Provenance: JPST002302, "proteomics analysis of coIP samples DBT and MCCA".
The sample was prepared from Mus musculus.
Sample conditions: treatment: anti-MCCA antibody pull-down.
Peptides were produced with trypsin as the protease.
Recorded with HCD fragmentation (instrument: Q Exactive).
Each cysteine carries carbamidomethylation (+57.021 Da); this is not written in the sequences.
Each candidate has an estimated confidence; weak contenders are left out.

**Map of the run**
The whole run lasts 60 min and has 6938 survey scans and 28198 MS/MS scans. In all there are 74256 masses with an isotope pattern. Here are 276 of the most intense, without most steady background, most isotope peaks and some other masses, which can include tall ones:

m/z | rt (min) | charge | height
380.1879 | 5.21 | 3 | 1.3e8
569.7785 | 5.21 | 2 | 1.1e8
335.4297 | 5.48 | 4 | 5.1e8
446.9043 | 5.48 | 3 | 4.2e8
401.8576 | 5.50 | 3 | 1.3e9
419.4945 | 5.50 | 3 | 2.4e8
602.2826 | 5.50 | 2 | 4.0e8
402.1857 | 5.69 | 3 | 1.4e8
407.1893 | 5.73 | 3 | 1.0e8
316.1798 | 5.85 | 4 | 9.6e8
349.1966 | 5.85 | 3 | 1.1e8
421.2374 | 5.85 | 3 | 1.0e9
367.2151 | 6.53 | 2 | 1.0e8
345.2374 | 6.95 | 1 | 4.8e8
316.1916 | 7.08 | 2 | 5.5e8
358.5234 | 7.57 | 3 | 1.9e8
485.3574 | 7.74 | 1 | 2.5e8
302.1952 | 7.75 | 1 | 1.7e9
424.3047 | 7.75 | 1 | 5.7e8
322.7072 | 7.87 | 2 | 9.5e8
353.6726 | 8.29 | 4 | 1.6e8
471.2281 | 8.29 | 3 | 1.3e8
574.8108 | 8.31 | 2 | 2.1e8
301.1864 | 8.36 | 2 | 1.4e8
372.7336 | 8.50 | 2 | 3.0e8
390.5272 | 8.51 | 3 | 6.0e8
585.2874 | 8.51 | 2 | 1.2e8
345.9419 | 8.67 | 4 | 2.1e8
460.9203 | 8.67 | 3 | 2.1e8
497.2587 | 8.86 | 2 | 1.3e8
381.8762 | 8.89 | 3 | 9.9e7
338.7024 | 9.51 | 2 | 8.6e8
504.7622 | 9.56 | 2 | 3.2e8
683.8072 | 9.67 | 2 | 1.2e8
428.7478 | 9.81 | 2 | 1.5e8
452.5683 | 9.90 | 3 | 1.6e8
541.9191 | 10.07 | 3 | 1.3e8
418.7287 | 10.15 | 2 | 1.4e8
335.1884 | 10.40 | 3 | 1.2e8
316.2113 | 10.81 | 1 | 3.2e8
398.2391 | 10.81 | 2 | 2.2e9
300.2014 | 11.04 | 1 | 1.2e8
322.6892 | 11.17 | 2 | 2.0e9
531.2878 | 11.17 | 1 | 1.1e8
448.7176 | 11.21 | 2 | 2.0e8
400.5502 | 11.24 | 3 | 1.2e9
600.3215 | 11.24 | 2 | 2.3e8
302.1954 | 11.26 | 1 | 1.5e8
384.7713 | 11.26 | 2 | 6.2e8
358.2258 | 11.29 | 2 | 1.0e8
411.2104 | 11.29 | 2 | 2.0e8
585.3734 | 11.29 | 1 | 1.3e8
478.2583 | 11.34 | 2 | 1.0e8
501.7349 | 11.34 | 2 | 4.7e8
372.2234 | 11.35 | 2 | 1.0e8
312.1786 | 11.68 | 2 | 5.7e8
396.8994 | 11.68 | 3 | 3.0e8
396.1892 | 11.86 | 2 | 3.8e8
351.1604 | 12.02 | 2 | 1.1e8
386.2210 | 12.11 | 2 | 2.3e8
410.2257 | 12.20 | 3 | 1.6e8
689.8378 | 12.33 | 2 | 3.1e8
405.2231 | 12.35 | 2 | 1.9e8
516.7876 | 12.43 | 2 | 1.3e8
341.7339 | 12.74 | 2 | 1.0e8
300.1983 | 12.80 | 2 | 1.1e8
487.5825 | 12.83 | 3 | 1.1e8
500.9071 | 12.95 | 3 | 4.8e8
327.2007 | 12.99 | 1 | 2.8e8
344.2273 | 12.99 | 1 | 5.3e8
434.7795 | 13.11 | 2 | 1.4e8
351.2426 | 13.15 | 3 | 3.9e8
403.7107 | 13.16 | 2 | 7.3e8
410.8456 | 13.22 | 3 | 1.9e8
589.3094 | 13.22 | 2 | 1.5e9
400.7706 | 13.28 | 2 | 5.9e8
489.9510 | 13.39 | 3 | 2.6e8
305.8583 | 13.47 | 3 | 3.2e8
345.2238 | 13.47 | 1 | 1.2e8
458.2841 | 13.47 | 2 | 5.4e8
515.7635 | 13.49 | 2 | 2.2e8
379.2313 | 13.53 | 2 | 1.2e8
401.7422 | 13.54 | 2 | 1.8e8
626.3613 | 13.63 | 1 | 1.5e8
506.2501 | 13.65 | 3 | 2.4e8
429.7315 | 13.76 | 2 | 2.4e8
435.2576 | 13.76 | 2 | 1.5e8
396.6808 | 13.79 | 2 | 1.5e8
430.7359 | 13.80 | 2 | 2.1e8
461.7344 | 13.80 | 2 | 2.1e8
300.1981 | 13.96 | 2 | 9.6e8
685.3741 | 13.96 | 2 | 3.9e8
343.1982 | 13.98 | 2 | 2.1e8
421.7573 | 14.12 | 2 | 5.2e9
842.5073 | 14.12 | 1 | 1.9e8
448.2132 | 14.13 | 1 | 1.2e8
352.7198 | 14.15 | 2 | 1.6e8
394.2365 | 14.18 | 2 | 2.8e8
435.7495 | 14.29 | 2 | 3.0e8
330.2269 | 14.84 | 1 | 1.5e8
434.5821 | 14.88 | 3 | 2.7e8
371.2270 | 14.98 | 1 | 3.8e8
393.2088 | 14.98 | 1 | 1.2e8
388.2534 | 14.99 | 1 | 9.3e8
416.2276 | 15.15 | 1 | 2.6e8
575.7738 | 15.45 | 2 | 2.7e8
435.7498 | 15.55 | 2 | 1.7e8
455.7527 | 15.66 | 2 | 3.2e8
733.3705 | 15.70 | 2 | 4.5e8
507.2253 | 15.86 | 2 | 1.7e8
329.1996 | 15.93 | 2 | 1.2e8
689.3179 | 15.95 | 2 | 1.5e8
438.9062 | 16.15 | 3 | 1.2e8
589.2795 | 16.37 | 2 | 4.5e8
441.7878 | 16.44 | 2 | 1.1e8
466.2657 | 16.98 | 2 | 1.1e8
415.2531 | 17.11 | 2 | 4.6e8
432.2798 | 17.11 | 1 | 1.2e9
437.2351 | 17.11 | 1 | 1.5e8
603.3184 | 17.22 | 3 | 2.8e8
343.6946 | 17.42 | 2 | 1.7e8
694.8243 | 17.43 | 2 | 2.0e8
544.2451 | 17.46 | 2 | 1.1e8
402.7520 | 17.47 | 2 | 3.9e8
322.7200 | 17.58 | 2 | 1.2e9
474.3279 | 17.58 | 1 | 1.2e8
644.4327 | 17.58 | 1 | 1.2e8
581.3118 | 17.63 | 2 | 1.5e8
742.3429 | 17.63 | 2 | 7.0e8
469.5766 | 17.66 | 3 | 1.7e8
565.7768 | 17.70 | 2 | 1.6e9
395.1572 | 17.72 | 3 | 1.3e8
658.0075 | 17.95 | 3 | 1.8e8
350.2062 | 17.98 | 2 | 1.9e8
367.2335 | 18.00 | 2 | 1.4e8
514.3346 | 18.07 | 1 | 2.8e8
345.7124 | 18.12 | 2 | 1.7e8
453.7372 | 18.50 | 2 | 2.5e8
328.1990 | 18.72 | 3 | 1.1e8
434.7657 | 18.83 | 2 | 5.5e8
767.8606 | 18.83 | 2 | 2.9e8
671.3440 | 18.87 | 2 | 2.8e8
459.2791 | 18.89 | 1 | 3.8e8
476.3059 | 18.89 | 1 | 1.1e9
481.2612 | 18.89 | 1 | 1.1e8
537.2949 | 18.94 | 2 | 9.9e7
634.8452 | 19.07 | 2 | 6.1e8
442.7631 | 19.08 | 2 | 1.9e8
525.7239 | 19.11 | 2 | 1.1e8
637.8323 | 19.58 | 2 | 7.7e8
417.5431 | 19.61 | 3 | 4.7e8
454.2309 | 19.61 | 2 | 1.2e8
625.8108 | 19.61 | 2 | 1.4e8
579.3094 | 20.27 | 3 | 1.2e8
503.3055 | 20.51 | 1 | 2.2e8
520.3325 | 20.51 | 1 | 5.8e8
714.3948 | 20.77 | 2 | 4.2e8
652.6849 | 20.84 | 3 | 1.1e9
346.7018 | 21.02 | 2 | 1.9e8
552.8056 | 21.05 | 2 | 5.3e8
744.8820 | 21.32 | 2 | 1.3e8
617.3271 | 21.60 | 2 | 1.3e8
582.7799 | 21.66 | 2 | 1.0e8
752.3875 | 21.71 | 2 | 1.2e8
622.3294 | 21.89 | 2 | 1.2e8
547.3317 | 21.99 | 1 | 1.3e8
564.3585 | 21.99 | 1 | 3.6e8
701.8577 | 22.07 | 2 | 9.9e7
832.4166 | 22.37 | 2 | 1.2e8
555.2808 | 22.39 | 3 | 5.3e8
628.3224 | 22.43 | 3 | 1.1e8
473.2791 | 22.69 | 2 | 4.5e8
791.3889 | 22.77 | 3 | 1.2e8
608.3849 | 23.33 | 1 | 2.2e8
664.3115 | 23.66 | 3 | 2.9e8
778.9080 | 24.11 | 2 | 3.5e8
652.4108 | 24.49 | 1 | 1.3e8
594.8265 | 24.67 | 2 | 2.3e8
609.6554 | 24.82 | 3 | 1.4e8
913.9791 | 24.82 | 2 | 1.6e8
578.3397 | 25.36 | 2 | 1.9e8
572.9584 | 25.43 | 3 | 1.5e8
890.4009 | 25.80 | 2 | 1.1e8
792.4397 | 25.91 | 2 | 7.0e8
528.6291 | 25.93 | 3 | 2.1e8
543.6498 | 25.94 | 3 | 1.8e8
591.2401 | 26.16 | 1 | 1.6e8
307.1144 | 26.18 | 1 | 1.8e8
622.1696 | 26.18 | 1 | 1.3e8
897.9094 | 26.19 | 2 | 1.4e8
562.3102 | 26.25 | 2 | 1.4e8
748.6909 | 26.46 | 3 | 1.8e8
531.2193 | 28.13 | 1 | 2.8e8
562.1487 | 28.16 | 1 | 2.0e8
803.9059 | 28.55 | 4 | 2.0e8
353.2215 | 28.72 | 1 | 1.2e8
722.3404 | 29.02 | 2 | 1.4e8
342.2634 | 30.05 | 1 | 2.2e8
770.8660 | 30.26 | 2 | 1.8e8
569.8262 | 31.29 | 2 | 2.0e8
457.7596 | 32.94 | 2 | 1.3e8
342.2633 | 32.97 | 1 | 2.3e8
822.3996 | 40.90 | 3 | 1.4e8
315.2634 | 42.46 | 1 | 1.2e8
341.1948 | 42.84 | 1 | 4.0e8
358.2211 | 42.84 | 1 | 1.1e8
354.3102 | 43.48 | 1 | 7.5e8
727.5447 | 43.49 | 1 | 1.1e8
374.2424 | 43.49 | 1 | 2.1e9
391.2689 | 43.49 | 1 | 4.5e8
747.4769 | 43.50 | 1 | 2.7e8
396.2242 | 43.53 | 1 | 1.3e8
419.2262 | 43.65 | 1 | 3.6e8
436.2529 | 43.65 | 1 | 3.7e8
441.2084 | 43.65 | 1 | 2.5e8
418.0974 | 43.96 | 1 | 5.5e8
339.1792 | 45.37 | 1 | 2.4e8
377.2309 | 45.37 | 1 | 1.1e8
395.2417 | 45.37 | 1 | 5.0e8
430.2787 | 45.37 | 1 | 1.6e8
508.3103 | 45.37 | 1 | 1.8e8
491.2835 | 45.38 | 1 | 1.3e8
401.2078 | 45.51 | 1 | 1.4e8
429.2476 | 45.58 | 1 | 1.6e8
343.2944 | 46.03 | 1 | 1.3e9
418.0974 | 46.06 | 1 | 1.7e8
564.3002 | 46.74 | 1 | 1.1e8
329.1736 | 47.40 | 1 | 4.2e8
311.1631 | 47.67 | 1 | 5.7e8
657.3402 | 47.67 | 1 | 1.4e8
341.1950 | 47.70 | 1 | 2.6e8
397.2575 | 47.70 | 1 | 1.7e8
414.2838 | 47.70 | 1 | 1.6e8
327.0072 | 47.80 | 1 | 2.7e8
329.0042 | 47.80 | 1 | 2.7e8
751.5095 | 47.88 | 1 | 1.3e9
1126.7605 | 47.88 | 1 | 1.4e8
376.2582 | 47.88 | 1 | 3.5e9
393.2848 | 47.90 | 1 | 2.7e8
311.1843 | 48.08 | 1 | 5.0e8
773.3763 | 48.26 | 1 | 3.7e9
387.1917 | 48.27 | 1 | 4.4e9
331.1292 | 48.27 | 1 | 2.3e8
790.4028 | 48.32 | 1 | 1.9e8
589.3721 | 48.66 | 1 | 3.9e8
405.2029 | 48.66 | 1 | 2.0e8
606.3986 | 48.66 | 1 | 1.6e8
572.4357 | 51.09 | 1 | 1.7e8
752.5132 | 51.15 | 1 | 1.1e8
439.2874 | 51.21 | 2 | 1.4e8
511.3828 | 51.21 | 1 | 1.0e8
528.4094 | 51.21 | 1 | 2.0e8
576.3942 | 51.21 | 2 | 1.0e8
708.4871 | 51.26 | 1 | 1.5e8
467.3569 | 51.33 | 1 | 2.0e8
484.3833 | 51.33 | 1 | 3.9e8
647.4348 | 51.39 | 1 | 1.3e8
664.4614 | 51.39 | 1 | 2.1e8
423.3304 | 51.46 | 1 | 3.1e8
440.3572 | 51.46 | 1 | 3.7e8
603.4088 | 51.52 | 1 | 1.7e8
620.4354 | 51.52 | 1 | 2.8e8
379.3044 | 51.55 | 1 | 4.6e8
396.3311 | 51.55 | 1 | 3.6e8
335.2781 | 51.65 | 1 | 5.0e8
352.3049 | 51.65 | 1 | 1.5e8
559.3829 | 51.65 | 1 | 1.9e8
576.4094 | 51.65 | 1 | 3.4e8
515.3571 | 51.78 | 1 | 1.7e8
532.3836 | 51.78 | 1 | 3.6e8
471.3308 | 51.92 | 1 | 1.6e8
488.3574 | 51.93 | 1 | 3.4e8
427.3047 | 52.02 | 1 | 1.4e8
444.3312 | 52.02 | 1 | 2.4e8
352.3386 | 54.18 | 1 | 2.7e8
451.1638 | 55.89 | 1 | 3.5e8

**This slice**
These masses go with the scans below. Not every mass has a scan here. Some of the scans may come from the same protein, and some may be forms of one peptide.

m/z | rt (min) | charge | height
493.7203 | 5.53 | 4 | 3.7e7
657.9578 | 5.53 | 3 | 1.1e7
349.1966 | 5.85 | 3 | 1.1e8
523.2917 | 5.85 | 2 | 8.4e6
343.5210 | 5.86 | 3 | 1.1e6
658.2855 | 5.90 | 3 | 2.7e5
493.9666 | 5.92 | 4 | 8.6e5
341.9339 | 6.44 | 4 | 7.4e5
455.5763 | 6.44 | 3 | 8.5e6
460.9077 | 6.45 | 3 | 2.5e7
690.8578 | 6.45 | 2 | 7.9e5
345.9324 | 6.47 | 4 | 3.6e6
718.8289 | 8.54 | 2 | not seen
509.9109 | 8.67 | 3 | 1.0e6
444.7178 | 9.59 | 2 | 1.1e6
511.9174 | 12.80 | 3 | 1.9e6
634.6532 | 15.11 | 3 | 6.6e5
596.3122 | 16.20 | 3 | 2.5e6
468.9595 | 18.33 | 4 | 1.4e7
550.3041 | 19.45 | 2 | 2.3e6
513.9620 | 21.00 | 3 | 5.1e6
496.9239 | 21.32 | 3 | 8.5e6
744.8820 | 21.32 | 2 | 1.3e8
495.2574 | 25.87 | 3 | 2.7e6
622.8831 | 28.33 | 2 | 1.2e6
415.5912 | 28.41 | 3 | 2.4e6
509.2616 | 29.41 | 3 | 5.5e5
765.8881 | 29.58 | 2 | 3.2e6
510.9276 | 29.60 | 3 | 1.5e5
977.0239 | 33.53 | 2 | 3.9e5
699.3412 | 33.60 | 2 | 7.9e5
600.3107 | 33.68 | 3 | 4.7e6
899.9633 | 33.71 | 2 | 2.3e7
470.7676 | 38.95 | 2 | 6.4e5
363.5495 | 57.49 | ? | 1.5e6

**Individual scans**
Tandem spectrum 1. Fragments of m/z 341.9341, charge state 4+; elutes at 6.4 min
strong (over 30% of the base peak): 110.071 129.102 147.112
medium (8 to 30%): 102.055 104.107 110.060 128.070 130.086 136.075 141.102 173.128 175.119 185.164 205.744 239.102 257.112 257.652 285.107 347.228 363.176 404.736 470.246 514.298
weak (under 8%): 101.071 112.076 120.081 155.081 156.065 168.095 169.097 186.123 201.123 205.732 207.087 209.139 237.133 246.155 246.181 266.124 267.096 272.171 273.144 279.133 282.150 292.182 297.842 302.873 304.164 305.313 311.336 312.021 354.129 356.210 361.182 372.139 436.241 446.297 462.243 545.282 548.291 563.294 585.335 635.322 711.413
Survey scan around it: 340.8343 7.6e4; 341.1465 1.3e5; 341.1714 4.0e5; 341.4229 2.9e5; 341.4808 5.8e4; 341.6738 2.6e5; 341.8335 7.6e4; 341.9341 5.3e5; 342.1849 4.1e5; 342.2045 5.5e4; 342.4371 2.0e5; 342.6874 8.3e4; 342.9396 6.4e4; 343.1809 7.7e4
Peak identities: 129.102 [y1-H2O], 110.071 [imm H], 147.112 [y1], 257.112 [a2], 130.086 [y1-NH3], 128.070 [a1], 285.107 [b2], 363.176 [int PGAH], 404.736 [y8 2+], 102.055 [imm E], 347.228 [y3], 372.139 [b3], 266.124 [int GAH], 711.413 [y7], 354.129 [b3-H2O], 446.297 [y4], 246.181 [y2], 356.210 [y7 2+], 563.294 [int PGAHVT], 462.243 [int PGAHV], 279.133 [b5 2+], 267.096 [b2-H2O], 292.182 [y5 2+], 156.065 [b1]
Candidates, best first:
1) [+26.0157]-EESGKPGAHVTVK [85%]

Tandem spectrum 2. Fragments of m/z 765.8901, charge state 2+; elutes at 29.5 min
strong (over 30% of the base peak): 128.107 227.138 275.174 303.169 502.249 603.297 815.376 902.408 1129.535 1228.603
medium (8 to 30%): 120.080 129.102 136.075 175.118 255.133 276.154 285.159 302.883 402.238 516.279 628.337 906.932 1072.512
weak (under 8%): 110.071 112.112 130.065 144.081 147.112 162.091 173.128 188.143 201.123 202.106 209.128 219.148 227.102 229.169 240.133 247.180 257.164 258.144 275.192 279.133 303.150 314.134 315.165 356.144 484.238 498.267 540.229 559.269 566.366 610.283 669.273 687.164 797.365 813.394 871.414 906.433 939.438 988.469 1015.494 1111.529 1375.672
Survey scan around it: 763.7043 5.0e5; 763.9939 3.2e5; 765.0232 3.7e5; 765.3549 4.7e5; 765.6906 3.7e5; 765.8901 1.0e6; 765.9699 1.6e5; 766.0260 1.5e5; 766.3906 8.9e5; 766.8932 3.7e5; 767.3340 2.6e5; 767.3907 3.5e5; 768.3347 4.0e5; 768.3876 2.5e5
Peak identities: 275.174 [a2], 303.169 [b2], 502.249 [y4], 128.107 [a1], 1129.535 [y11], 815.376 [y7], 902.408 [y8], 603.297 [y5], 1228.603 [y12], 120.080 [imm F], 402.238 [b3], 285.159 [b2-H2O], 516.279 [b5], 1072.512 [y10], 276.154 [y2], 129.102 [y1-H2O], 356.144 [int PEE], 201.123 [int LS], 314.134 [int PDT], 1015.494 [y9], 147.112 [y1], 258.144 [y2-H2O], 484.238 [y4-H2O], 540.229 [int PDTPE], 227.102 [int PE], 315.165 [int GGLS], 173.128 [int LS-CO], 797.365 [y7-H2O], 669.273 [int PDTPEE], 1375.672 [y13], 1111.529 [y11-H2O], 498.267 [b5-H2O]
Candidates, best first:
1) [+42.0106]-IFVGGLSPDTPEEK [85%]

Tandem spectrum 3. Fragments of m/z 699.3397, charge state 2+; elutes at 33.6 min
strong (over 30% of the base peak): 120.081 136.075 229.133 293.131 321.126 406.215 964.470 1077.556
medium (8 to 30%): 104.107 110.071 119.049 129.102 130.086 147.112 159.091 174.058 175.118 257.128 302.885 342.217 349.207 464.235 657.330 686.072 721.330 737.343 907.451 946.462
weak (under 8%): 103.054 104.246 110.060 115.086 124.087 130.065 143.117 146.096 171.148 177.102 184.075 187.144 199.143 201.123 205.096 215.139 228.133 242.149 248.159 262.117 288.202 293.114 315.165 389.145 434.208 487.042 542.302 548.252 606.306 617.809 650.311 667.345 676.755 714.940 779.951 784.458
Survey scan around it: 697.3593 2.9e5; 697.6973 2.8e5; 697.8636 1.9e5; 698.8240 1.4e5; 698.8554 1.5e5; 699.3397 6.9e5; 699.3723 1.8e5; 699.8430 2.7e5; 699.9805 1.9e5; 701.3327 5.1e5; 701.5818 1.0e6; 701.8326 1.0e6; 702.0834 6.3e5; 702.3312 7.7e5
Peak identities: 293.131 [a2], 321.126 [b2], 964.470 [y9], 120.081 [imm F], 406.215 [a3], 1077.556 [y10], 129.102 [y1-H2O], 159.091 [imm W], 147.112 [y1], 464.235 [y4], 349.207 [y3], 737.343 [y6], 907.451 [y8], 130.086 [y1-NH3], 174.058 [b1], 946.462 [y9-H2O], 650.311 [y5], 248.159 [y2], 201.123 [int LS], 389.145 [int SWD], 548.252 [b5], 228.133 [int IGG], 434.208 [b3], 315.165 [int GGLS]
Candidates, best first:
1) [+42.0106]-MFIGGLSWDTTK [90%]

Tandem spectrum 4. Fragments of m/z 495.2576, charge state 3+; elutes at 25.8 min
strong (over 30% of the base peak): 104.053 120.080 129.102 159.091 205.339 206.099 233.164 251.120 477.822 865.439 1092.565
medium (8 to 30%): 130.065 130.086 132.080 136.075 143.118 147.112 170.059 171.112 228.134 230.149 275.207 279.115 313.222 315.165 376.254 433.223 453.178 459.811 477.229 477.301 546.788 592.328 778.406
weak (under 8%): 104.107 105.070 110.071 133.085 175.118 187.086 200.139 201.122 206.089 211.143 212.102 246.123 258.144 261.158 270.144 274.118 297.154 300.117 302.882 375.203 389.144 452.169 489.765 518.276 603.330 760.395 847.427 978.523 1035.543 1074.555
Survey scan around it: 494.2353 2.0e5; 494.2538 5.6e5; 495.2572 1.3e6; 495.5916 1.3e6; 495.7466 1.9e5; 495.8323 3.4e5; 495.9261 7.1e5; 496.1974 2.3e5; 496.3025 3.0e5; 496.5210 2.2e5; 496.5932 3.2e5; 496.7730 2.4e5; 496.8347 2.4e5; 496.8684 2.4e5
Peak identities: 251.120 [a2], 120.080 [imm F], 104.053 [imm M], 233.164 [int FI-CO], 129.102 [y1-H2O], 865.439 [y7], 1092.565 [y10], 159.091 [imm W], 228.134 [int IGG], 592.328 [y5], 279.115 [b2], 477.301 [y4], 778.406 [y6], 171.112 [int IG], 546.788 [y10 2+], 147.112 [y1], 143.118 [int IG-CO], 230.149 [y4-H2O 2+], 275.207 [y2], 433.223 [y7 2+], 376.254 [y3], 130.086 [y1-NH3], 315.165 [int GGLS], 246.123 [int SW-CO], 261.158 [int FI], 1035.543 [y9], 978.523 [y8], 274.118 [int SW], 603.330 [y11 2+], 258.144 [int GLS], 518.276 [y9 2+], 1074.555 [y10-H2O], 201.122 [int LS], 847.427 [y7-H2O], 375.203 [int FIGG], 389.144 [int SWD], 489.765 [y8 2+], 760.395 [y6-H2O]
Candidates, best first:
1) MFIGGLSWDTTKK [99%]

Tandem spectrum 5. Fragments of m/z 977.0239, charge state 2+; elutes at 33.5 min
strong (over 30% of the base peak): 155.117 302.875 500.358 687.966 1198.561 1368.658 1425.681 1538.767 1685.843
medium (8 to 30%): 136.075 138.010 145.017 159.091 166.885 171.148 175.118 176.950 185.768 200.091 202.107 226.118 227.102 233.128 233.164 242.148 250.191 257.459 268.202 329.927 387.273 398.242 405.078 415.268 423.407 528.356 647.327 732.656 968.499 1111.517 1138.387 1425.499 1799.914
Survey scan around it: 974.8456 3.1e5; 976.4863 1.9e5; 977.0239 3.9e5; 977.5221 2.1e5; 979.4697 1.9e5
Peak identities: 1425.681 [y13], 155.117 [b1], 1685.843 [y15], 1538.767 [y14], 500.358 [a4], 1198.561 [y10], 1368.658 [y12], 415.268 [b3], 175.118 [y1], 528.356 [b4], 268.202 [b2], 250.191 [b2-H2O], 968.499 [prec-NH3 2+], 1111.517 [y9], 398.242 [b3-NH3], 387.273 [a3]
Candidates, best first:
1) [+26.0157]-KLFIGGLSFETTEESLR [85%]

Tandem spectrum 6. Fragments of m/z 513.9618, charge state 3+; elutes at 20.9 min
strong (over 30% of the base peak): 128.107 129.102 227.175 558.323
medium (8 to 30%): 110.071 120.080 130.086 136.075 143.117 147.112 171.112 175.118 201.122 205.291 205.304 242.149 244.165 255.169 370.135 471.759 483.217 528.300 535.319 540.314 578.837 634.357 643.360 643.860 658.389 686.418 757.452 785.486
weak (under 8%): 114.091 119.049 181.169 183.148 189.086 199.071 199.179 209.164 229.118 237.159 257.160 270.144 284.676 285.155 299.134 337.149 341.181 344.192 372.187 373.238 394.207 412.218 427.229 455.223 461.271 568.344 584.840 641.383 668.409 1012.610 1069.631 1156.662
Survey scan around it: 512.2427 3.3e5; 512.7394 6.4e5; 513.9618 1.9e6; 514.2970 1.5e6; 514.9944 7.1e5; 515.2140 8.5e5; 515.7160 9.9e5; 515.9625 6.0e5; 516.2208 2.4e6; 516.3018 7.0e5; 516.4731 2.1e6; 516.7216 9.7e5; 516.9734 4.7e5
Peak identities: 558.323 [y6], 227.175 [a2], 129.102 [y1-H2O], 686.418 [y7], 147.112 [y1], 785.486 [y8], 130.086 [y1-NH3], 578.837 [y13 2+], 255.169 [b2], 634.357 [y14-H2O 2+], 643.860 [y14 2+ M+1], 535.319 [y12 2+], 643.360 [y14 2+], 1156.662 [y13], 114.091 [a1], 461.271 [y5], 1012.610 [y11], 1069.631 [y12], 299.134 [int PGGS], 285.155 [int GGGL], 668.409 [y7-H2O], 237.159 [b2-H2O], 412.218 [int PGGSL]
Candidates, best first:
1) [+27.9949]-LLESGGGLVKPGGSLK [75%]

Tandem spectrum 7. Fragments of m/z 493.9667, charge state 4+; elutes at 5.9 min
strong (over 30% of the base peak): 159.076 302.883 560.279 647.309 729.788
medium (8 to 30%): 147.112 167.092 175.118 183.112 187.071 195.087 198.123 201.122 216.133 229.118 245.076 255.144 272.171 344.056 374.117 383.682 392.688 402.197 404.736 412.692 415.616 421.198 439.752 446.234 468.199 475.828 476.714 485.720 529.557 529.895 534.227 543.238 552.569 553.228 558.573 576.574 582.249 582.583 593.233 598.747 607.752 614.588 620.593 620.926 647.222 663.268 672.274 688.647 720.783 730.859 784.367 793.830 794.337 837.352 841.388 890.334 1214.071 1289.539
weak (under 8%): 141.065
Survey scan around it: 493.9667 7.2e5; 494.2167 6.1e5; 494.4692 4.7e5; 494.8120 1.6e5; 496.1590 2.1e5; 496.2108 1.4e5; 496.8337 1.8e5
Peak identities: 647.309 [y6], 729.788 [y13 2+], 560.279 [y5], 159.076 [int AS], 620.926 [y17 3+ M+1], 476.714 [y9-H2O 2+], 255.144 [y2-NH3], 607.752 [y11 2+], 446.234 [y4], 582.583 [y16 3+ M+1], 216.133 [int SK], 201.122 [a2], 841.388 [y8], 383.682 [y7-H2O 2+], 485.720 [y9 2+], 421.198 [y8 2+], 272.171 [y2], 175.118 [y1], 672.274 [y12 2+], 620.593 [y17 3+], 720.783 [y13-H2O 2+], 582.249 [y16 3+], 392.688 [y7 2+], 529.895 [y14 3+ M+1], 598.747 [y11-H2O 2+], 784.367 [y7], 187.071 [int DA], 245.076 [int N[+0.9840]E], 837.352 [y15 2+], 229.118 [b2], 374.117 [int N[+0.9840]EE], 167.092 [int GH-CO], 793.830 [y14 2+], 529.557 [y14 3+], 534.227 [y10-H2O 2+], 663.268 [y12-H2O 2+], 543.238 [y10 2+], 195.087 [int GH], 558.573 [y15 3+], 402.197 [int DASK], 198.123 [int SK-H2O], 141.065 [int AS-H2O]
Candidates, best first:
1) IDASKN[+0.9840]EEDEGHSNSSPR [98%]

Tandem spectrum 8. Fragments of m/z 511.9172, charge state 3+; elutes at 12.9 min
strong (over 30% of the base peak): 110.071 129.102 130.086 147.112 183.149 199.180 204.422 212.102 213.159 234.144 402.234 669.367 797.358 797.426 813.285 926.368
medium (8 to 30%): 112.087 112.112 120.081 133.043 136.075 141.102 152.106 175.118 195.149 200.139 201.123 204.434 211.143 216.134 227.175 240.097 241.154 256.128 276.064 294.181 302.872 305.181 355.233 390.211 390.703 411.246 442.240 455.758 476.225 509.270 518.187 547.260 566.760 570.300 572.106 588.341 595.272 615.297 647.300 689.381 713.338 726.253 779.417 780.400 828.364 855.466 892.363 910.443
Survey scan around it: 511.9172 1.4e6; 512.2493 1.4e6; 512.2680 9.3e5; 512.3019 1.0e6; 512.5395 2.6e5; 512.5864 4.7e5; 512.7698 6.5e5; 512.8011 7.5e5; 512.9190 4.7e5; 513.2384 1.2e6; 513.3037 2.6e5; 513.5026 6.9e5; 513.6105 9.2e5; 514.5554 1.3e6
Peak identities: 129.102 [y1-H2O], 213.159 [a2], 402.234 [y4], 147.112 [y1], 234.144 [y2], 130.086 [y1-NH3], 112.112 [a1], 305.181 [y3], 241.154 [b2], 133.043 [imm C(cam)], 566.760 [b9 2+], 112.087 [imm R-NH3], 256.128 [int PAS], 216.134 [y2-H2O], 647.300 [y11 2+], 855.466 [y8-CH4SO], 615.297 [y11-CH4SO 2+]
Candidates, best first:
1) [+26.0157]-LTDCVVM[+15.9949]RDPASK [40%]

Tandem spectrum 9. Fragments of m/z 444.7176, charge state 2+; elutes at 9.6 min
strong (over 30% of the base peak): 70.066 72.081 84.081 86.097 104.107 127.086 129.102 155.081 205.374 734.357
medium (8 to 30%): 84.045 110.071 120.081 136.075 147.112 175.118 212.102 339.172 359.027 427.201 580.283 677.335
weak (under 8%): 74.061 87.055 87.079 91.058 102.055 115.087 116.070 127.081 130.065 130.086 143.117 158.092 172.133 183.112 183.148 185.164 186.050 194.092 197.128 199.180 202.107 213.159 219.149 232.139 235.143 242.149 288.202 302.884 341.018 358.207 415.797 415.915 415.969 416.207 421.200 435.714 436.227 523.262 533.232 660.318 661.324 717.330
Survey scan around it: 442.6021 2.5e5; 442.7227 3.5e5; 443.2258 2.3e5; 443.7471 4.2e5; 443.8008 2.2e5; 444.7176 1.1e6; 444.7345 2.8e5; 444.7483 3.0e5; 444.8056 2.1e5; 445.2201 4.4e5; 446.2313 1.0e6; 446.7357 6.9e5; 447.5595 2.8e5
Peak identities: 70.066 [imm P], 127.086 [a2], 734.357 [y7], 155.081 [b2], 339.172 [y6 2+], 580.283 [y5], 175.118 [y1], 677.335 [y6], 120.081 [imm F], 212.102 [b3], 435.714 [prec-H2O 2+], 158.092 [y1-NH3], 523.262 [y4], 416.207 [y8 2+], 717.330 [y7-NH3], 194.092 [b3-H2O], 87.055 [imm N], 436.227 [y3]
Candidates, best first:
1) GPGPGSNFR [99%]

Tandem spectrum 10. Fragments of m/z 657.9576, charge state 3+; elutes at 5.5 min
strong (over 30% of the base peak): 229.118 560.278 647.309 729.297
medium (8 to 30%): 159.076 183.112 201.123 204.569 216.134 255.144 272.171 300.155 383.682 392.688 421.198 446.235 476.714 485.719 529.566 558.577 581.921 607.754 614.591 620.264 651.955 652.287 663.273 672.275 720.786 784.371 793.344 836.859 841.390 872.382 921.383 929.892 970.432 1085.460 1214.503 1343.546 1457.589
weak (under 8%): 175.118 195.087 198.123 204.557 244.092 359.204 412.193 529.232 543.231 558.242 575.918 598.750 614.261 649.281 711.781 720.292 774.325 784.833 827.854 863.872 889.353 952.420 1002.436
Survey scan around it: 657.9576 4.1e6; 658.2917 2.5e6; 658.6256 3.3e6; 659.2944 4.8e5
Against scan 7, the neutral mass is about 0.99 Da lighter. Recurring here: that scan's y7, y7 2+, y8, y8 2+, y9 2+, y10 2+, y11 2+ and y12 2+. Shifted by that mass, divided by the ion's charge: that scan's y13 2+ to 729.297, y14 2+ to 793.344, y15 2+ to 836.859, y15 3+ to 558.242, y16 3+ to 581.921.
Peak identities: 647.309 [y6], 229.118 [b2], 729.297 [y13 2+], 560.278 [y5], 620.264 [y17 3+], 841.390 [y8], 392.688 [y7 2+], 581.921 [y16 3+], 793.344 [y14 2+], 216.134 [int SK], 836.859 [y15 2+], 201.123 [a2], 872.382 [y16 2+], 929.892 [y17 2+], 485.719 [y9 2+], 784.371 [y7], 970.432 [y9], 1085.460 [y10], 720.786 [y13-NH3 2+], 446.235 [y4], 421.198 [y8 2+], 476.714 [y9-H2O 2+], 652.287 [prec-NH3 3+], 272.171 [y2], 255.144 [y2-NH3], 1214.503 [y11], 1457.589 [y13], 607.754 [y11 2+], 300.155 [b3], 558.577 [y15 3+ M+1], 651.955 [prec-H2O 3+], 672.275 [y12 2+], 159.076 [int AS], 921.383 [y17-NH3 2+], 1343.546 [y12], 383.682 [y7-H2O 2+], 543.231 [y10 2+], 359.204 [y3], 863.872 [y16-NH3 2+], 784.833 [y14-NH3 2+], 720.292 [y13-H2O 2+], 244.092 [int NE], 558.242 [y15 3+], 195.087 [int GH], 175.118 [y1], 952.420 [y9-H2O], 412.193 [y8-H2O 2+], 1002.436 [b9], 598.750 [y11-H2O 2+], 198.123 [int SK-H2O], 827.854 [y15-H2O 2+]
Candidates, best first:
1) IDASKNEEDEGHSNSSPR [99%]

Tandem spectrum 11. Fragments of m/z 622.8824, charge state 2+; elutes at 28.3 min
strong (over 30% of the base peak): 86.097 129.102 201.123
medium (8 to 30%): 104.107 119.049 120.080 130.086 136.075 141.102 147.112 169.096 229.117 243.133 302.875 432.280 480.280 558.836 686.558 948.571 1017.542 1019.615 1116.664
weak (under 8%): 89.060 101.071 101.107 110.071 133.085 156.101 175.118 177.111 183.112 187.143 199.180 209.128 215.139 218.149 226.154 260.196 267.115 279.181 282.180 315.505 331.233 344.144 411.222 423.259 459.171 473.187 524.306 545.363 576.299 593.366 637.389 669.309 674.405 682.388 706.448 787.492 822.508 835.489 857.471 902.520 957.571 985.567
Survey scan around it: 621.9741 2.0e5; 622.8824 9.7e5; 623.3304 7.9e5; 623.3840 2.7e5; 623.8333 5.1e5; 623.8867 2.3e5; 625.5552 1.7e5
Peak identities: 86.097 [imm L/I], 129.102 [y1-H2O], 136.075 [imm Y], 147.112 [y1], 1116.664 [y10], 130.086 [y1-NH3], 1019.615 [y9], 558.836 [y10 2+], 480.280 [y4], 948.571 [y8], 411.222 [int PALE], 835.489 [y7], 260.196 [y2], 706.448 [y6], 593.366 [y5], 822.508 [b8], 985.567 [b9], 226.154 [b2], 524.306 [int PALEL], 279.181 [b3-H2O], 209.128 [b2-NH3], 282.180 [int PAL], 101.107 [a1], 957.571 [a9], 423.259 [y3], 637.389 [int PALELL]
Candidates, best first:
1) KPALELLGYLK [99%]

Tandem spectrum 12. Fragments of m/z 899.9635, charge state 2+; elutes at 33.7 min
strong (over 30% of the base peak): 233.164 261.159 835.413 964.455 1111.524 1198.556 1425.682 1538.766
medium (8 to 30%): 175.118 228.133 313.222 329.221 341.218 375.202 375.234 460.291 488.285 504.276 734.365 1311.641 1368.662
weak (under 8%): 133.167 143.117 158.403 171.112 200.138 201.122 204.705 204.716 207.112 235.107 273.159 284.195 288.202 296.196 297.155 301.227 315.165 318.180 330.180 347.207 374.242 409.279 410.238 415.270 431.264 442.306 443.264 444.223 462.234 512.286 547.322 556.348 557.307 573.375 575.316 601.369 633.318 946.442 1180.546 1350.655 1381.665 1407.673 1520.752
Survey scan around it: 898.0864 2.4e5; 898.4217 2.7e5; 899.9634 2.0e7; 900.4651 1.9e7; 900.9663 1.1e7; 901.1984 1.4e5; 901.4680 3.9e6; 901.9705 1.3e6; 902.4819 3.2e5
Relative to scan 5, this peptide measures about 154.12 Da lighter. Shared peaks include scan 5's y1, y9, y10, y12, y13 and y14. Shifted by that mass: that scan's b4 to 374.242 (b3 here).
Peak identities: 1198.556 [y10], 1425.682 [y13], 233.164 [a2], 261.159 [b2], 1111.524 [y9], 964.455 [y8], 835.413 [y7], 1538.766 [y14], 1368.662 [y12], 228.133 [int IGG], 1311.641 [y11], 734.365 [y6], 375.202 [int FIGG], 460.291 [a5], 504.276 [y4], 375.234 [y3], 488.285 [b5], 175.118 [y1], 341.218 [int IGGL], 633.318 [y5], 1180.546 [y10-H2O], 1407.673 [y13-H2O], 573.375 [a6], 946.442 [y8-H2O], 171.112 [int IG], 318.180 [int FIG], 315.165 [int GGLS], 374.242 [b3], 143.117 [int IG-CO], 288.202 [y2], 207.112 [int SF-CO], 431.264 [b4], 1350.655 [y12-H2O], 201.122 [int LS], 601.369 [b6], 235.107 [int SF], 1520.752 [y14-H2O]
Candidates, best first:
1) LFIGGLSFETTEESLR [99%]

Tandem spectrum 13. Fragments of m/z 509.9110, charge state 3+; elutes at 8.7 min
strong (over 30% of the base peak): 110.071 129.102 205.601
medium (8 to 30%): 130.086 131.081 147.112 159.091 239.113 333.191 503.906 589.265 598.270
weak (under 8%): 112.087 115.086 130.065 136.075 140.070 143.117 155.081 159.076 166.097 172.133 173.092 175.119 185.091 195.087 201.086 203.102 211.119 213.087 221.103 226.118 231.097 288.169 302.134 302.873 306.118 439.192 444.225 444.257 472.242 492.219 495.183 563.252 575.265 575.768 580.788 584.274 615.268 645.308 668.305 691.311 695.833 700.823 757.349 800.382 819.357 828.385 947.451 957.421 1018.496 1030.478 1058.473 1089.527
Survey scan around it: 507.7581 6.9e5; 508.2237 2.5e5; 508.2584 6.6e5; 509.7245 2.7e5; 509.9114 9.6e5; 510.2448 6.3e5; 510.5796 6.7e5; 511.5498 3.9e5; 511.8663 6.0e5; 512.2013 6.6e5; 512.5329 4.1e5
Peak identities: 110.071 [imm H], 129.102 [y1-H2O], 159.091 [imm W], 147.112 [y1], 130.086 [y1-NH3], 239.113 [b2], 589.265 [b11-H2O 2+], 333.191 [y2], 503.906 [prec-H2O 3+], 598.270 [b11 2+], 203.102 [int TE-CO], 947.451 [y7], 695.833 [y12 2+], 1089.527 [y9], 231.097 [int TE], 492.219 [b5-H2O], 1018.496 [y8], 439.192 [b4], 112.087 [imm R-NH3], 645.308 [y11 2+], 691.311 [b12 2+], 213.087 [int TE-H2O], 173.092 [int EA-CO], 302.134 [int TEA], 211.119 [a2], 580.788 [y10 2+], 221.103 [b2-H2O], 444.225 [y3-H2O], 563.252 [b6-H2O], 201.086 [int EA]
Candidates, best first:
1) HTEAAAAQ[+0.9840]REEWK [95%]

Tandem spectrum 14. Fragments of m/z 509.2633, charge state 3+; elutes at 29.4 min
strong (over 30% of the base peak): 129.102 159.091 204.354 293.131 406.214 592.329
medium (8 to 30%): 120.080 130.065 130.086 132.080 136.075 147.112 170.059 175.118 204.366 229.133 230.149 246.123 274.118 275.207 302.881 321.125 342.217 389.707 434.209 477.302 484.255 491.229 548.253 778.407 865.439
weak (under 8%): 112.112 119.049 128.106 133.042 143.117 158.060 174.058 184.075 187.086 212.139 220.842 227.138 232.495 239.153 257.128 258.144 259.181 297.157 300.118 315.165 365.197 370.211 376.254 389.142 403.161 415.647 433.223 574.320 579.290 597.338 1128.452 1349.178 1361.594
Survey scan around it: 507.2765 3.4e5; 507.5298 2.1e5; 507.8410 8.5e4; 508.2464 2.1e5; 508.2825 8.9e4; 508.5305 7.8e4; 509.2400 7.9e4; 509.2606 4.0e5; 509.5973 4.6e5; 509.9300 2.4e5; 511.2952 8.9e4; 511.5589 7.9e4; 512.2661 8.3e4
Compared with scan 4, this peptide measures about 42.02 Da heavier. The peaks in common include that scan's y1, y2, y3, y4, y5, y6, y7 and y7 2+. Moved by the same mass: scan 4's b2 to 321.125.
Peak identities: 159.091 [imm W], 129.102 [y1-H2O], 293.131 [a2], 592.329 [y5], 406.214 [a3], 120.080 [imm F], 548.253 [b5], 321.125 [b2], 477.302 [y4], 491.229 [b4], 865.439 [y7], 434.209 [b3], 778.407 [y6], 275.207 [y2], 230.149 [y4-H2O 2+], 147.112 [y1], 246.123 [int SW-CO], 484.255 [b5-CH4SO], 130.086 [y1-NH3], 274.118 [int SW], 389.707 [y6 2+], 315.165 [int GGLS], 257.128 [b2-CH4SO], 433.223 [y7 2+], 376.254 [y3], 370.211 [b3-CH4SO], 174.058 [b1], 574.320 [y5-H2O], 597.338 [b6-CH4SO], 403.161 [int WDT], 239.153 [y4 2+], 389.142 [int SWD], 258.144 [int GLS]
Candidates, best first:
1) [+26.0157]-M[+15.9949]FIGGLSWDTTKK [90%]

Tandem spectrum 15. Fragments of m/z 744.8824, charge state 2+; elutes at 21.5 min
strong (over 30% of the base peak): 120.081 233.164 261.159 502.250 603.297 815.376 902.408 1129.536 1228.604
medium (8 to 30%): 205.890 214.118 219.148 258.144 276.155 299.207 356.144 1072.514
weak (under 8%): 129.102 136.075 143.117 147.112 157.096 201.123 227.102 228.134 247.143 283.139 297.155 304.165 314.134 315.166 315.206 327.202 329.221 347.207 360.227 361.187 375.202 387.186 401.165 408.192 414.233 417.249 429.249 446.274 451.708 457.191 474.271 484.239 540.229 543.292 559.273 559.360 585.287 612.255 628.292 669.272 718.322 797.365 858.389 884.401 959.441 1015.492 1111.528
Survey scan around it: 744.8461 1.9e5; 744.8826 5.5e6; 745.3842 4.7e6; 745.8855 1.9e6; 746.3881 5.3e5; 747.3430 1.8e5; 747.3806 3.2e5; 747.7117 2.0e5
Relative to scan 2, the neutral mass is about 42.02 Da lighter. Recurring here: that scan's y4, y5, y7, y8, y9, y10, y11 and y12. Shifted by that mass: that scan's b2 to 261.159, b3 to 360.227, b5 to 474.271.
Peak identities: 233.164 [a2], 261.159 [b2], 502.250 [y4], 815.376 [y7], 1129.536 [y11], 120.081 [imm F], 902.408 [y8], 603.297 [y5], 1228.604 [y12], 1072.514 [y10], 219.148 [int FV-CO], 276.155 [y2], 214.118 [int VGG], 258.144 [y2-H2O], 356.144 [int PEE], 446.274 [a5], 1015.492 [y9], 797.365 [y7-H2O], 247.143 [int FV], 228.134 [int GGL], 314.134 [int PDT], 484.239 [y4-H2O], 1111.528 [y11-H2O], 884.401 [y8-H2O], 327.202 [int VGGL], 129.102 [y1-H2O], 474.271 [b5], 585.287 [y5-H2O], 315.166 [int GGLS], 718.322 [y6], 361.187 [int FVGG], 360.227 [b3], 540.229 [int PDTPE], 227.102 [int PE], 387.186 [y3-H2O], 147.112 [y1], 451.708 [y8 2+], 408.192 [y7 2+], 157.096 [int VG], 669.272 [int PDTPEE], 304.165 [int FVG], 201.123 [int LS], 417.249 [b4], 457.191 [int TPEE], 401.165 [int SPDT]
Candidates, best first:
1) IFVGGLSPDTPEEK [99%]

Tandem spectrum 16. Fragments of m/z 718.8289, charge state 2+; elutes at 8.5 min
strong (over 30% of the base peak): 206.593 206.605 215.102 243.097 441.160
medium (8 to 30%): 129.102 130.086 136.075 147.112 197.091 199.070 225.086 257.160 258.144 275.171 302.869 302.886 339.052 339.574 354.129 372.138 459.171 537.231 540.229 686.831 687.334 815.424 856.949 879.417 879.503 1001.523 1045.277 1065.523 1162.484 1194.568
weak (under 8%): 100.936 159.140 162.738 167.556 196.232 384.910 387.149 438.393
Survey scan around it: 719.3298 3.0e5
Peak identities: 215.102 [a2], 441.160 [b4-H2O], 243.097 [b2], 258.144 [y2-NH3], 225.086 [b2-H2O], 129.102 [y1-H2O], 687.334 [prec-CH4SO 2+ M+1], 686.831 [prec-CH4SO 2+], 275.171 [y2], 372.138 [b3], 257.160 [y2-H2O], 147.112 [y1], 879.417 [y7], 1065.523 [y9], 459.171 [b4], 537.231 [y4], 540.229 [b5-H2O], 815.424 [y7-CH4SO], 1001.523 [y9-CH4SO], 1162.484 [b10], 1194.568 [y10], 130.086 [y1-NH3], 354.129 [b3-H2O]
Candidates, best first:
1) [+26.0157]-ESESVDKVM[+15.9949]DQK [90%]

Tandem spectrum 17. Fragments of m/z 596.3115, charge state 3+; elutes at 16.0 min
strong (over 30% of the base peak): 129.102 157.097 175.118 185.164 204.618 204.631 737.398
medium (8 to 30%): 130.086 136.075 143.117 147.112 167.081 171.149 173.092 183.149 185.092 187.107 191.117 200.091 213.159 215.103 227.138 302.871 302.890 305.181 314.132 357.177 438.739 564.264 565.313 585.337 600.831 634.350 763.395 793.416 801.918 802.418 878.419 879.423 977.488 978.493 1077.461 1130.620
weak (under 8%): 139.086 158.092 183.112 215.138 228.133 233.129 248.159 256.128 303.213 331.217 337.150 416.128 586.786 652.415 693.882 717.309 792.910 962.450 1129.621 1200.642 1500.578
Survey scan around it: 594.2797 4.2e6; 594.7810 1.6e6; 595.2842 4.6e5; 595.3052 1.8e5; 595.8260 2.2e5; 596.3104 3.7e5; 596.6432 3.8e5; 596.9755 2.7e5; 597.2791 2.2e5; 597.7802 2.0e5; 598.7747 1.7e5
Peak identities: 737.398 [y14 2+], 129.102 [y1-H2O], 157.097 [a2], 185.092 [b2], 147.112 [y1], 600.831 [y11 2+], 802.418 [y15 2+ M+1], 130.086 [y1-NH3], 564.264 [b11 2+], 305.181 [y3], 801.918 [y15 2+], 565.313 [y10 2+], 167.081 [b2-H2O], 793.416 [y15-H2O 2+ M+1], 314.132 [b3], 1200.642 [y11], 693.882 [y13 2+], 256.128 [int APS], 1129.621 [y10], 248.159 [y2], 792.910 [y15-H2O 2+]
Candidates, best first:
1) [+42.0106]-AAESSVAPSREELLGTK [80%]

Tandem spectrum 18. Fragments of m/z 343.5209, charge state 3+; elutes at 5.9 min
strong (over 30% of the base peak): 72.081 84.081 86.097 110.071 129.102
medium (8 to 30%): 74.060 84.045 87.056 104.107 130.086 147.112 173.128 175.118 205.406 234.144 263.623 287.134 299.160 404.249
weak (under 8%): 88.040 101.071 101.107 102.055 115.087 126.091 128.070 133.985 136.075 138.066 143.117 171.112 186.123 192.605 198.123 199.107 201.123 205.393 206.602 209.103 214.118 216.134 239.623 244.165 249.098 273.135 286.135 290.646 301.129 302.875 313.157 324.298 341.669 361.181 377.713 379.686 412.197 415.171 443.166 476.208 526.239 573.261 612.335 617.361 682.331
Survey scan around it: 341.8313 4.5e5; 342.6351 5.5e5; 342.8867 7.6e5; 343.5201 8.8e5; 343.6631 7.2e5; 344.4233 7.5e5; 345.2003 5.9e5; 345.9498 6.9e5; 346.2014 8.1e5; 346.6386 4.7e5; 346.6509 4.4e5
Peak identities: no assignments
Candidates, best first: unassigned

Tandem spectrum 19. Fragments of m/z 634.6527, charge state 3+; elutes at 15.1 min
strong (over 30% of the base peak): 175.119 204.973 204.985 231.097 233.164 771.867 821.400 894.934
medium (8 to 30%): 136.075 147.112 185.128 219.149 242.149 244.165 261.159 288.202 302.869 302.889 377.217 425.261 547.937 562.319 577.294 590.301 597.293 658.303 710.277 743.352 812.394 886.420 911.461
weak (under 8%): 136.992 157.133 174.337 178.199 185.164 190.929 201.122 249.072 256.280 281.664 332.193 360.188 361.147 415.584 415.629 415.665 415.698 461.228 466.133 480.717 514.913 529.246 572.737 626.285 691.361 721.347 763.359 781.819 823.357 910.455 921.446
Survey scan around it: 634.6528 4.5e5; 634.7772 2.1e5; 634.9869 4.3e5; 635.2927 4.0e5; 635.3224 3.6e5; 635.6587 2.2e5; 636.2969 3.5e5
Peak identities: 821.400 [y14 2+], 771.867 [y13 2+], 233.164 [a2], 231.097 [int TE], 894.934 [y15 2+], 175.119 [y1], 261.159 [b2], 562.319 [y4], 547.937 [y14 3+], 425.261 [y3], 597.293 [b11-H2O 2+], 886.420 [y15-NH3 2+], 658.303 [y10 2+], 812.394 [y14-H2O 2+], 743.352 [y12 2+], 288.202 [y2], 514.913 [y13 3+], 281.664 [y4 2+], 921.446 [y7], 763.359 [y13-NH3 2+], 691.361 [y5], 461.228 [y7 2+]
Candidates, best first:
1) IFVGGIKEDTEEHHLR and a sodium ion in place of a proton (+21.982 Da), position not fixed by the fragments [45%]
2) LFVGGIKEDTEEHHLR with a sodium ion in place of a proton (+21.982 Da) (unlocalised) [45%]
These differ only by I and L, which have the same mass.

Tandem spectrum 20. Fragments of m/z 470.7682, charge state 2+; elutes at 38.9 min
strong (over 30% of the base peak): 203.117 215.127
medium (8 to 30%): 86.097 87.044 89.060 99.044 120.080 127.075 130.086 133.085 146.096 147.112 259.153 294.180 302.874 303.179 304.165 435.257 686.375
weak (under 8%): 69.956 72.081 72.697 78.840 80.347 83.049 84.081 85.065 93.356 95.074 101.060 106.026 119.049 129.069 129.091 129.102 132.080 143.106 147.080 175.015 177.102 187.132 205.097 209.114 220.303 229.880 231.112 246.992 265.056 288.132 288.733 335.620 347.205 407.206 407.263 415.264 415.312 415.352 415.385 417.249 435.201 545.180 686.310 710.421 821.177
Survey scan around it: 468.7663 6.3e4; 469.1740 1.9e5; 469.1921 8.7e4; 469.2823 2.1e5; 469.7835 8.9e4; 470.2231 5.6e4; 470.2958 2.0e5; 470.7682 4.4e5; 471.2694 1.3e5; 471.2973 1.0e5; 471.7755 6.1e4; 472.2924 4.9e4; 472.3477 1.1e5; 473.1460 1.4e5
Peak identities: 203.117 [a2], 304.165 [int GFV], 120.080 [imm F], 147.112 [y1], 294.180 [y2], 86.097 [imm L/I], 130.086 [y1-NH3], 710.421 [y6], 84.081 [imm K-NH3], 417.249 [int GFVL], 72.081 [imm V], 129.102 [y1-H2O], 231.112 [b2], 407.263 [y3], 407.206 [a4], 288.132 [b3], 435.201 [b4]
Candidates, best first:
1) [+26.0157]-GFGFVLFK [70%]

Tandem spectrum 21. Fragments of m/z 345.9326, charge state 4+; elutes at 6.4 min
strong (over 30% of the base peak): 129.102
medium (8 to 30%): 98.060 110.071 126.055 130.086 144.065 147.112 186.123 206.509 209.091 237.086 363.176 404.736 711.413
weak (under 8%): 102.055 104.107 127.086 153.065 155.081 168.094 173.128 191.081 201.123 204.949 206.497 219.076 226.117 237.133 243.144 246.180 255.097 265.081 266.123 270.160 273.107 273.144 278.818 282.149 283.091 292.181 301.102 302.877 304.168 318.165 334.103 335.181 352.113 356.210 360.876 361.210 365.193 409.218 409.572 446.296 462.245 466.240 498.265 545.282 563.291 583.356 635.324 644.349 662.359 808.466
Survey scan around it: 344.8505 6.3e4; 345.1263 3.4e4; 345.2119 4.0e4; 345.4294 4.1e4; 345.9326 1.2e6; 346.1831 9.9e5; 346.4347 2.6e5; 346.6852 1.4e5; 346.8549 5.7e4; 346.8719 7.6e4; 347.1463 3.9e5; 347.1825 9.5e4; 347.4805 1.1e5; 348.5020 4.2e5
Relative to scan 1, this peptide measures about 15.99 Da heavier. Recurring here: scan 1's y1, y2, y4, y5 2+, y7, y7 2+ and y8 2+. Moved by the same mass: scan 1's b2 to 301.102.
Peak identities: 129.102 [y1-H2O], 147.112 [y1], 130.086 [y1-NH3], 404.736 [y8 2+], 110.071 [imm H], 144.065 [a1], 363.176 [int PGAH], 711.413 [y7], 102.055 [imm E], 446.296 [y4], 283.091 [b2-H2O], 273.107 [a2], 246.180 [y2], 361.210 [y11 3+ M+1], 462.245 [int PGAHV], 356.210 [y7 2+], 409.218 [int AHVT], 270.160 [y8 3+], 360.876 [y11 3+], 292.181 [y5 2+], 301.102 [b2], 365.193 [int GAHV], 226.117 [int PGA], 266.123 [int GAH], 808.466 [y8], 563.291 [int PGAHVT], 583.356 [y5]
Candidates, best first:
1) [+42.0106]-EESGKPGAHVTVK [85%]

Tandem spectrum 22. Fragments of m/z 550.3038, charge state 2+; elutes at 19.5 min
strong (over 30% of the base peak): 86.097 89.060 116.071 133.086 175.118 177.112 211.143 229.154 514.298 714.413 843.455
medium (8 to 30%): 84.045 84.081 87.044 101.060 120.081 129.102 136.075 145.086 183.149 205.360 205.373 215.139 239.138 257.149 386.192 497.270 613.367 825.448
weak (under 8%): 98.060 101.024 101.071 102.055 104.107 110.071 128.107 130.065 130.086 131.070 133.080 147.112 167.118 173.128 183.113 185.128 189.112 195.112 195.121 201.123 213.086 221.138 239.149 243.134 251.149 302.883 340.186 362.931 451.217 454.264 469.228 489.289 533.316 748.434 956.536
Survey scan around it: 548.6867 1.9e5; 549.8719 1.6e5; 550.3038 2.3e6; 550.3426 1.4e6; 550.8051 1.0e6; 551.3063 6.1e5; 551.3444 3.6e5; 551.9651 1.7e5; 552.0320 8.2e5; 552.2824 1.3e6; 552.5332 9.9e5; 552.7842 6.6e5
Peak identities: 229.154 [a2], 843.455 [y7], 514.298 [y4], 86.097 [imm L/I], 714.413 [y6], 211.143 [int PL], 116.071 [a1], 175.118 [y1], 257.149 [b2], 239.138 [b2-H2O], 613.367 [y5], 497.270 [y4-NH3], 825.448 [y7-H2O], 183.149 [int PL-CO], 84.045 [imm E-H2O], 386.192 [b3], 215.139 [int LE-CO], 469.228 [b4-H2O], 102.055 [imm E], 340.186 [int PLE], 243.134 [int LE], 201.123 [int TV], 956.536 [y8], 183.113 [int TV-H2O], 173.128 [int TV-CO]
Candidates, best first:
1) [+42.0106]-TLETVPLER [85%]

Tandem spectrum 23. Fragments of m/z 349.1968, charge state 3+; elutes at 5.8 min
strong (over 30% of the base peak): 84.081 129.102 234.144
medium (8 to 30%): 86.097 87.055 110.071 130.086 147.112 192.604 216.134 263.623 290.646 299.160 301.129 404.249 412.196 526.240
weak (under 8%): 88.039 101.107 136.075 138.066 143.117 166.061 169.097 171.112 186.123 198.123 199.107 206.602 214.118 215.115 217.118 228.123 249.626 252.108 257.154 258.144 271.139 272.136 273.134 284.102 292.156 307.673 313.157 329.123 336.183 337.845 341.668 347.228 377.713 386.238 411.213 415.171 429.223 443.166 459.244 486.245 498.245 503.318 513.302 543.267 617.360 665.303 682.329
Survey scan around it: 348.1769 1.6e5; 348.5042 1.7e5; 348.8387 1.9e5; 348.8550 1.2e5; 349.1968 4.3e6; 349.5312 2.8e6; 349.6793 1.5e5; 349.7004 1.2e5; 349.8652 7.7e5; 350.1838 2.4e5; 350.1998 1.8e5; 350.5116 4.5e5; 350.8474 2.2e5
Peak identities: 84.081 [imm K-NH3], 129.102 [y1-H2O], 234.144 [y2], 110.071 [imm H], 86.097 [imm L/I], 404.249 [y4], 87.055 [imm N], 147.112 [y1], 130.086 [y1-NH3], 263.623 [b4-NH3 2+], 301.129 [int YH], 216.134 [y2-H2O], 526.240 [b4-NH3], 412.196 [b3-NH3], 143.117 [int GL-CO], 429.223 [b3], 136.075 [imm Y], 377.713 [y7 2+], 272.136 [b4 2+], 186.123 [int NV-CO], 171.112 [int GL], 252.108 [int HN], 273.134 [int YH-CO], 347.228 [y3], 341.668 [b6-NH3 2+], 206.602 [b3-NH3 2+], 617.360 [y6], 415.171 [int YHN], 503.318 [y5], 411.213 [b3-H2O], 682.329 [b6-NH3], 459.244 [y8 2+], 101.107 [a1], 214.118 [int NV], 215.115 [b3 2+], 258.144 [int GLS], 543.267 [b4], 386.238 [y4-H2O], 271.139 [int NVG], 313.157 [b5-NH3 2+], 217.118 [y2-NH3]
Candidates, best first:
1) KYHNVGLSK [99%]

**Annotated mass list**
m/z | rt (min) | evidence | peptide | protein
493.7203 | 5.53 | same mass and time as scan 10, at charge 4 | IDASKNEEDEGHSNSSPR | Hnrnpd
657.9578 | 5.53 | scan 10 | IDASKNEEDEGHSNSSPR | Hnrnpd
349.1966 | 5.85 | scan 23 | KYHNVGLSK | Hnrnpd
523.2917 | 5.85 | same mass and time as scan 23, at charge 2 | KYHNVGLSK | Hnrnpd
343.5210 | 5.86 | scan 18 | no label | -
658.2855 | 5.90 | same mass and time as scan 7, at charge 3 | IDASKN[+0.9840]EEDEGHSNSSPR | Hnrnpd
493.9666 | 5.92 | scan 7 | IDASKN[+0.9840]EEDEGHSNSSPR | Hnrnpd
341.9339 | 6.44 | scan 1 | [+26.0157]-EESGKPGAHVTVK | Hnrnpa2b1
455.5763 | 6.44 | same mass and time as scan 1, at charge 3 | [+26.0157]-EESGKPGAHVTVK | Hnrnpa2b1
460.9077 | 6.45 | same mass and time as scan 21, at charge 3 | [+42.0106]-EESGKPGAHVTVK | Hnrnpa2b1
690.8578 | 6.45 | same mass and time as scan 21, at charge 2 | [+42.0106]-EESGKPGAHVTVK | Hnrnpa2b1
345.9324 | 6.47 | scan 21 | [+42.0106]-EESGKPGAHVTVK | Hnrnpa2b1
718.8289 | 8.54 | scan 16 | [+26.0157]-ESESVDKVM[+15.9949]DQK | Hnrnpd
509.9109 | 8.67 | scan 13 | HTEAAAAQ[+0.9840]REEWK | Hnrnpd
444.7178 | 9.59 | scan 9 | GPGPGSNFR | Hnrnpa2b1
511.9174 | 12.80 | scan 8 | [+26.0157]-LTDCVVM[+15.9949]RDPASK (only a guess) | Hnrnpa2b1, if the peptide is right
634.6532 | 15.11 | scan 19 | IFVGGIKEDTEEHHLR, carrying a sodium ion in place of a proton (+21.982 Da) at an undetermined site (I or L uncertain) | Hnrnpa2b1 (or a close relative)
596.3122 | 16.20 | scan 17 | [+42.0106]-AAESSVAPSREELLGTK (uncertain) | Mrps35, if the peptide is right
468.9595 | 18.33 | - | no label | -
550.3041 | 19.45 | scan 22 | [+42.0106]-TLETVPLER | Hnrnpa2b1
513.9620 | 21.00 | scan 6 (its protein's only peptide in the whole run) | [+27.9949]-LLESGGGLVKPGGSLK (uncertain) | EP3-1VH, if the peptide is right (rests on one peptide)
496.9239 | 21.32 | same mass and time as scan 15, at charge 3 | IFVGGLSPDTPEEK | Hnrnpd
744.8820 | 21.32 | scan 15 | IFVGGLSPDTPEEK | Hnrnpd
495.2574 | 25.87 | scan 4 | MFIGGLSWDTTKK | Hnrnpd
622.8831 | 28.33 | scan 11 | KPALELLGYLK | Dap3
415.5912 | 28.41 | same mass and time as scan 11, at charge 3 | KPALELLGYLK | Dap3
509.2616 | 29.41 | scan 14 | [+26.0157]-M[+15.9949]FIGGLSWDTTKK | Hnrnpd
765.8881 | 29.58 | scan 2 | [+42.0106]-IFVGGLSPDTPEEK | Hnrnpd
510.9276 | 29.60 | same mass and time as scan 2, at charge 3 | [+42.0106]-IFVGGLSPDTPEEK | Hnrnpd
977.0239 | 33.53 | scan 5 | [+26.0157]-KLFIGGLSFETTEESLR | Hnrnpa2b1
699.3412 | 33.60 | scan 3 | [+42.0106]-MFIGGLSWDTTK | Hnrnpd
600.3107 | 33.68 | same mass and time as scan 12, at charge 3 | LFIGGLSFETTEESLR | Hnrnpa2b1
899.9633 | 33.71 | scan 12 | LFIGGLSFETTEESLR | Hnrnpa2b1
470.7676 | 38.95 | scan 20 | [+26.0157]-GFGFVLFK (uncertain) | Hnrnpd (or a close relative), if the peptide is right
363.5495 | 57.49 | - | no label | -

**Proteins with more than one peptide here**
- Scans 1, 5, 9, 12, 19, 21 and 22: 6 peptides of Heterogeneous nuclear ribonucleoproteins A2/B1 (Hnrnpa2b1, O88569). These scans cover residues 4-12, 22-38, 100-112, 114-129 and 220-228 of its 353 residues. 1 of the peptides could also come from a close relative. Scan 8 may belong here too.
- Scans 2, 3, 4, 7, 10, 13, 14, 15, 16 and 23: 7 peptides of Heterogeneous nuclear ribonucleoprotein D0 (Hnrnpd, Q60668). These scans cover residues 68-111, 147-158, 184-197 and 243-251 of its 355 residues. Scan 20 may belong here too.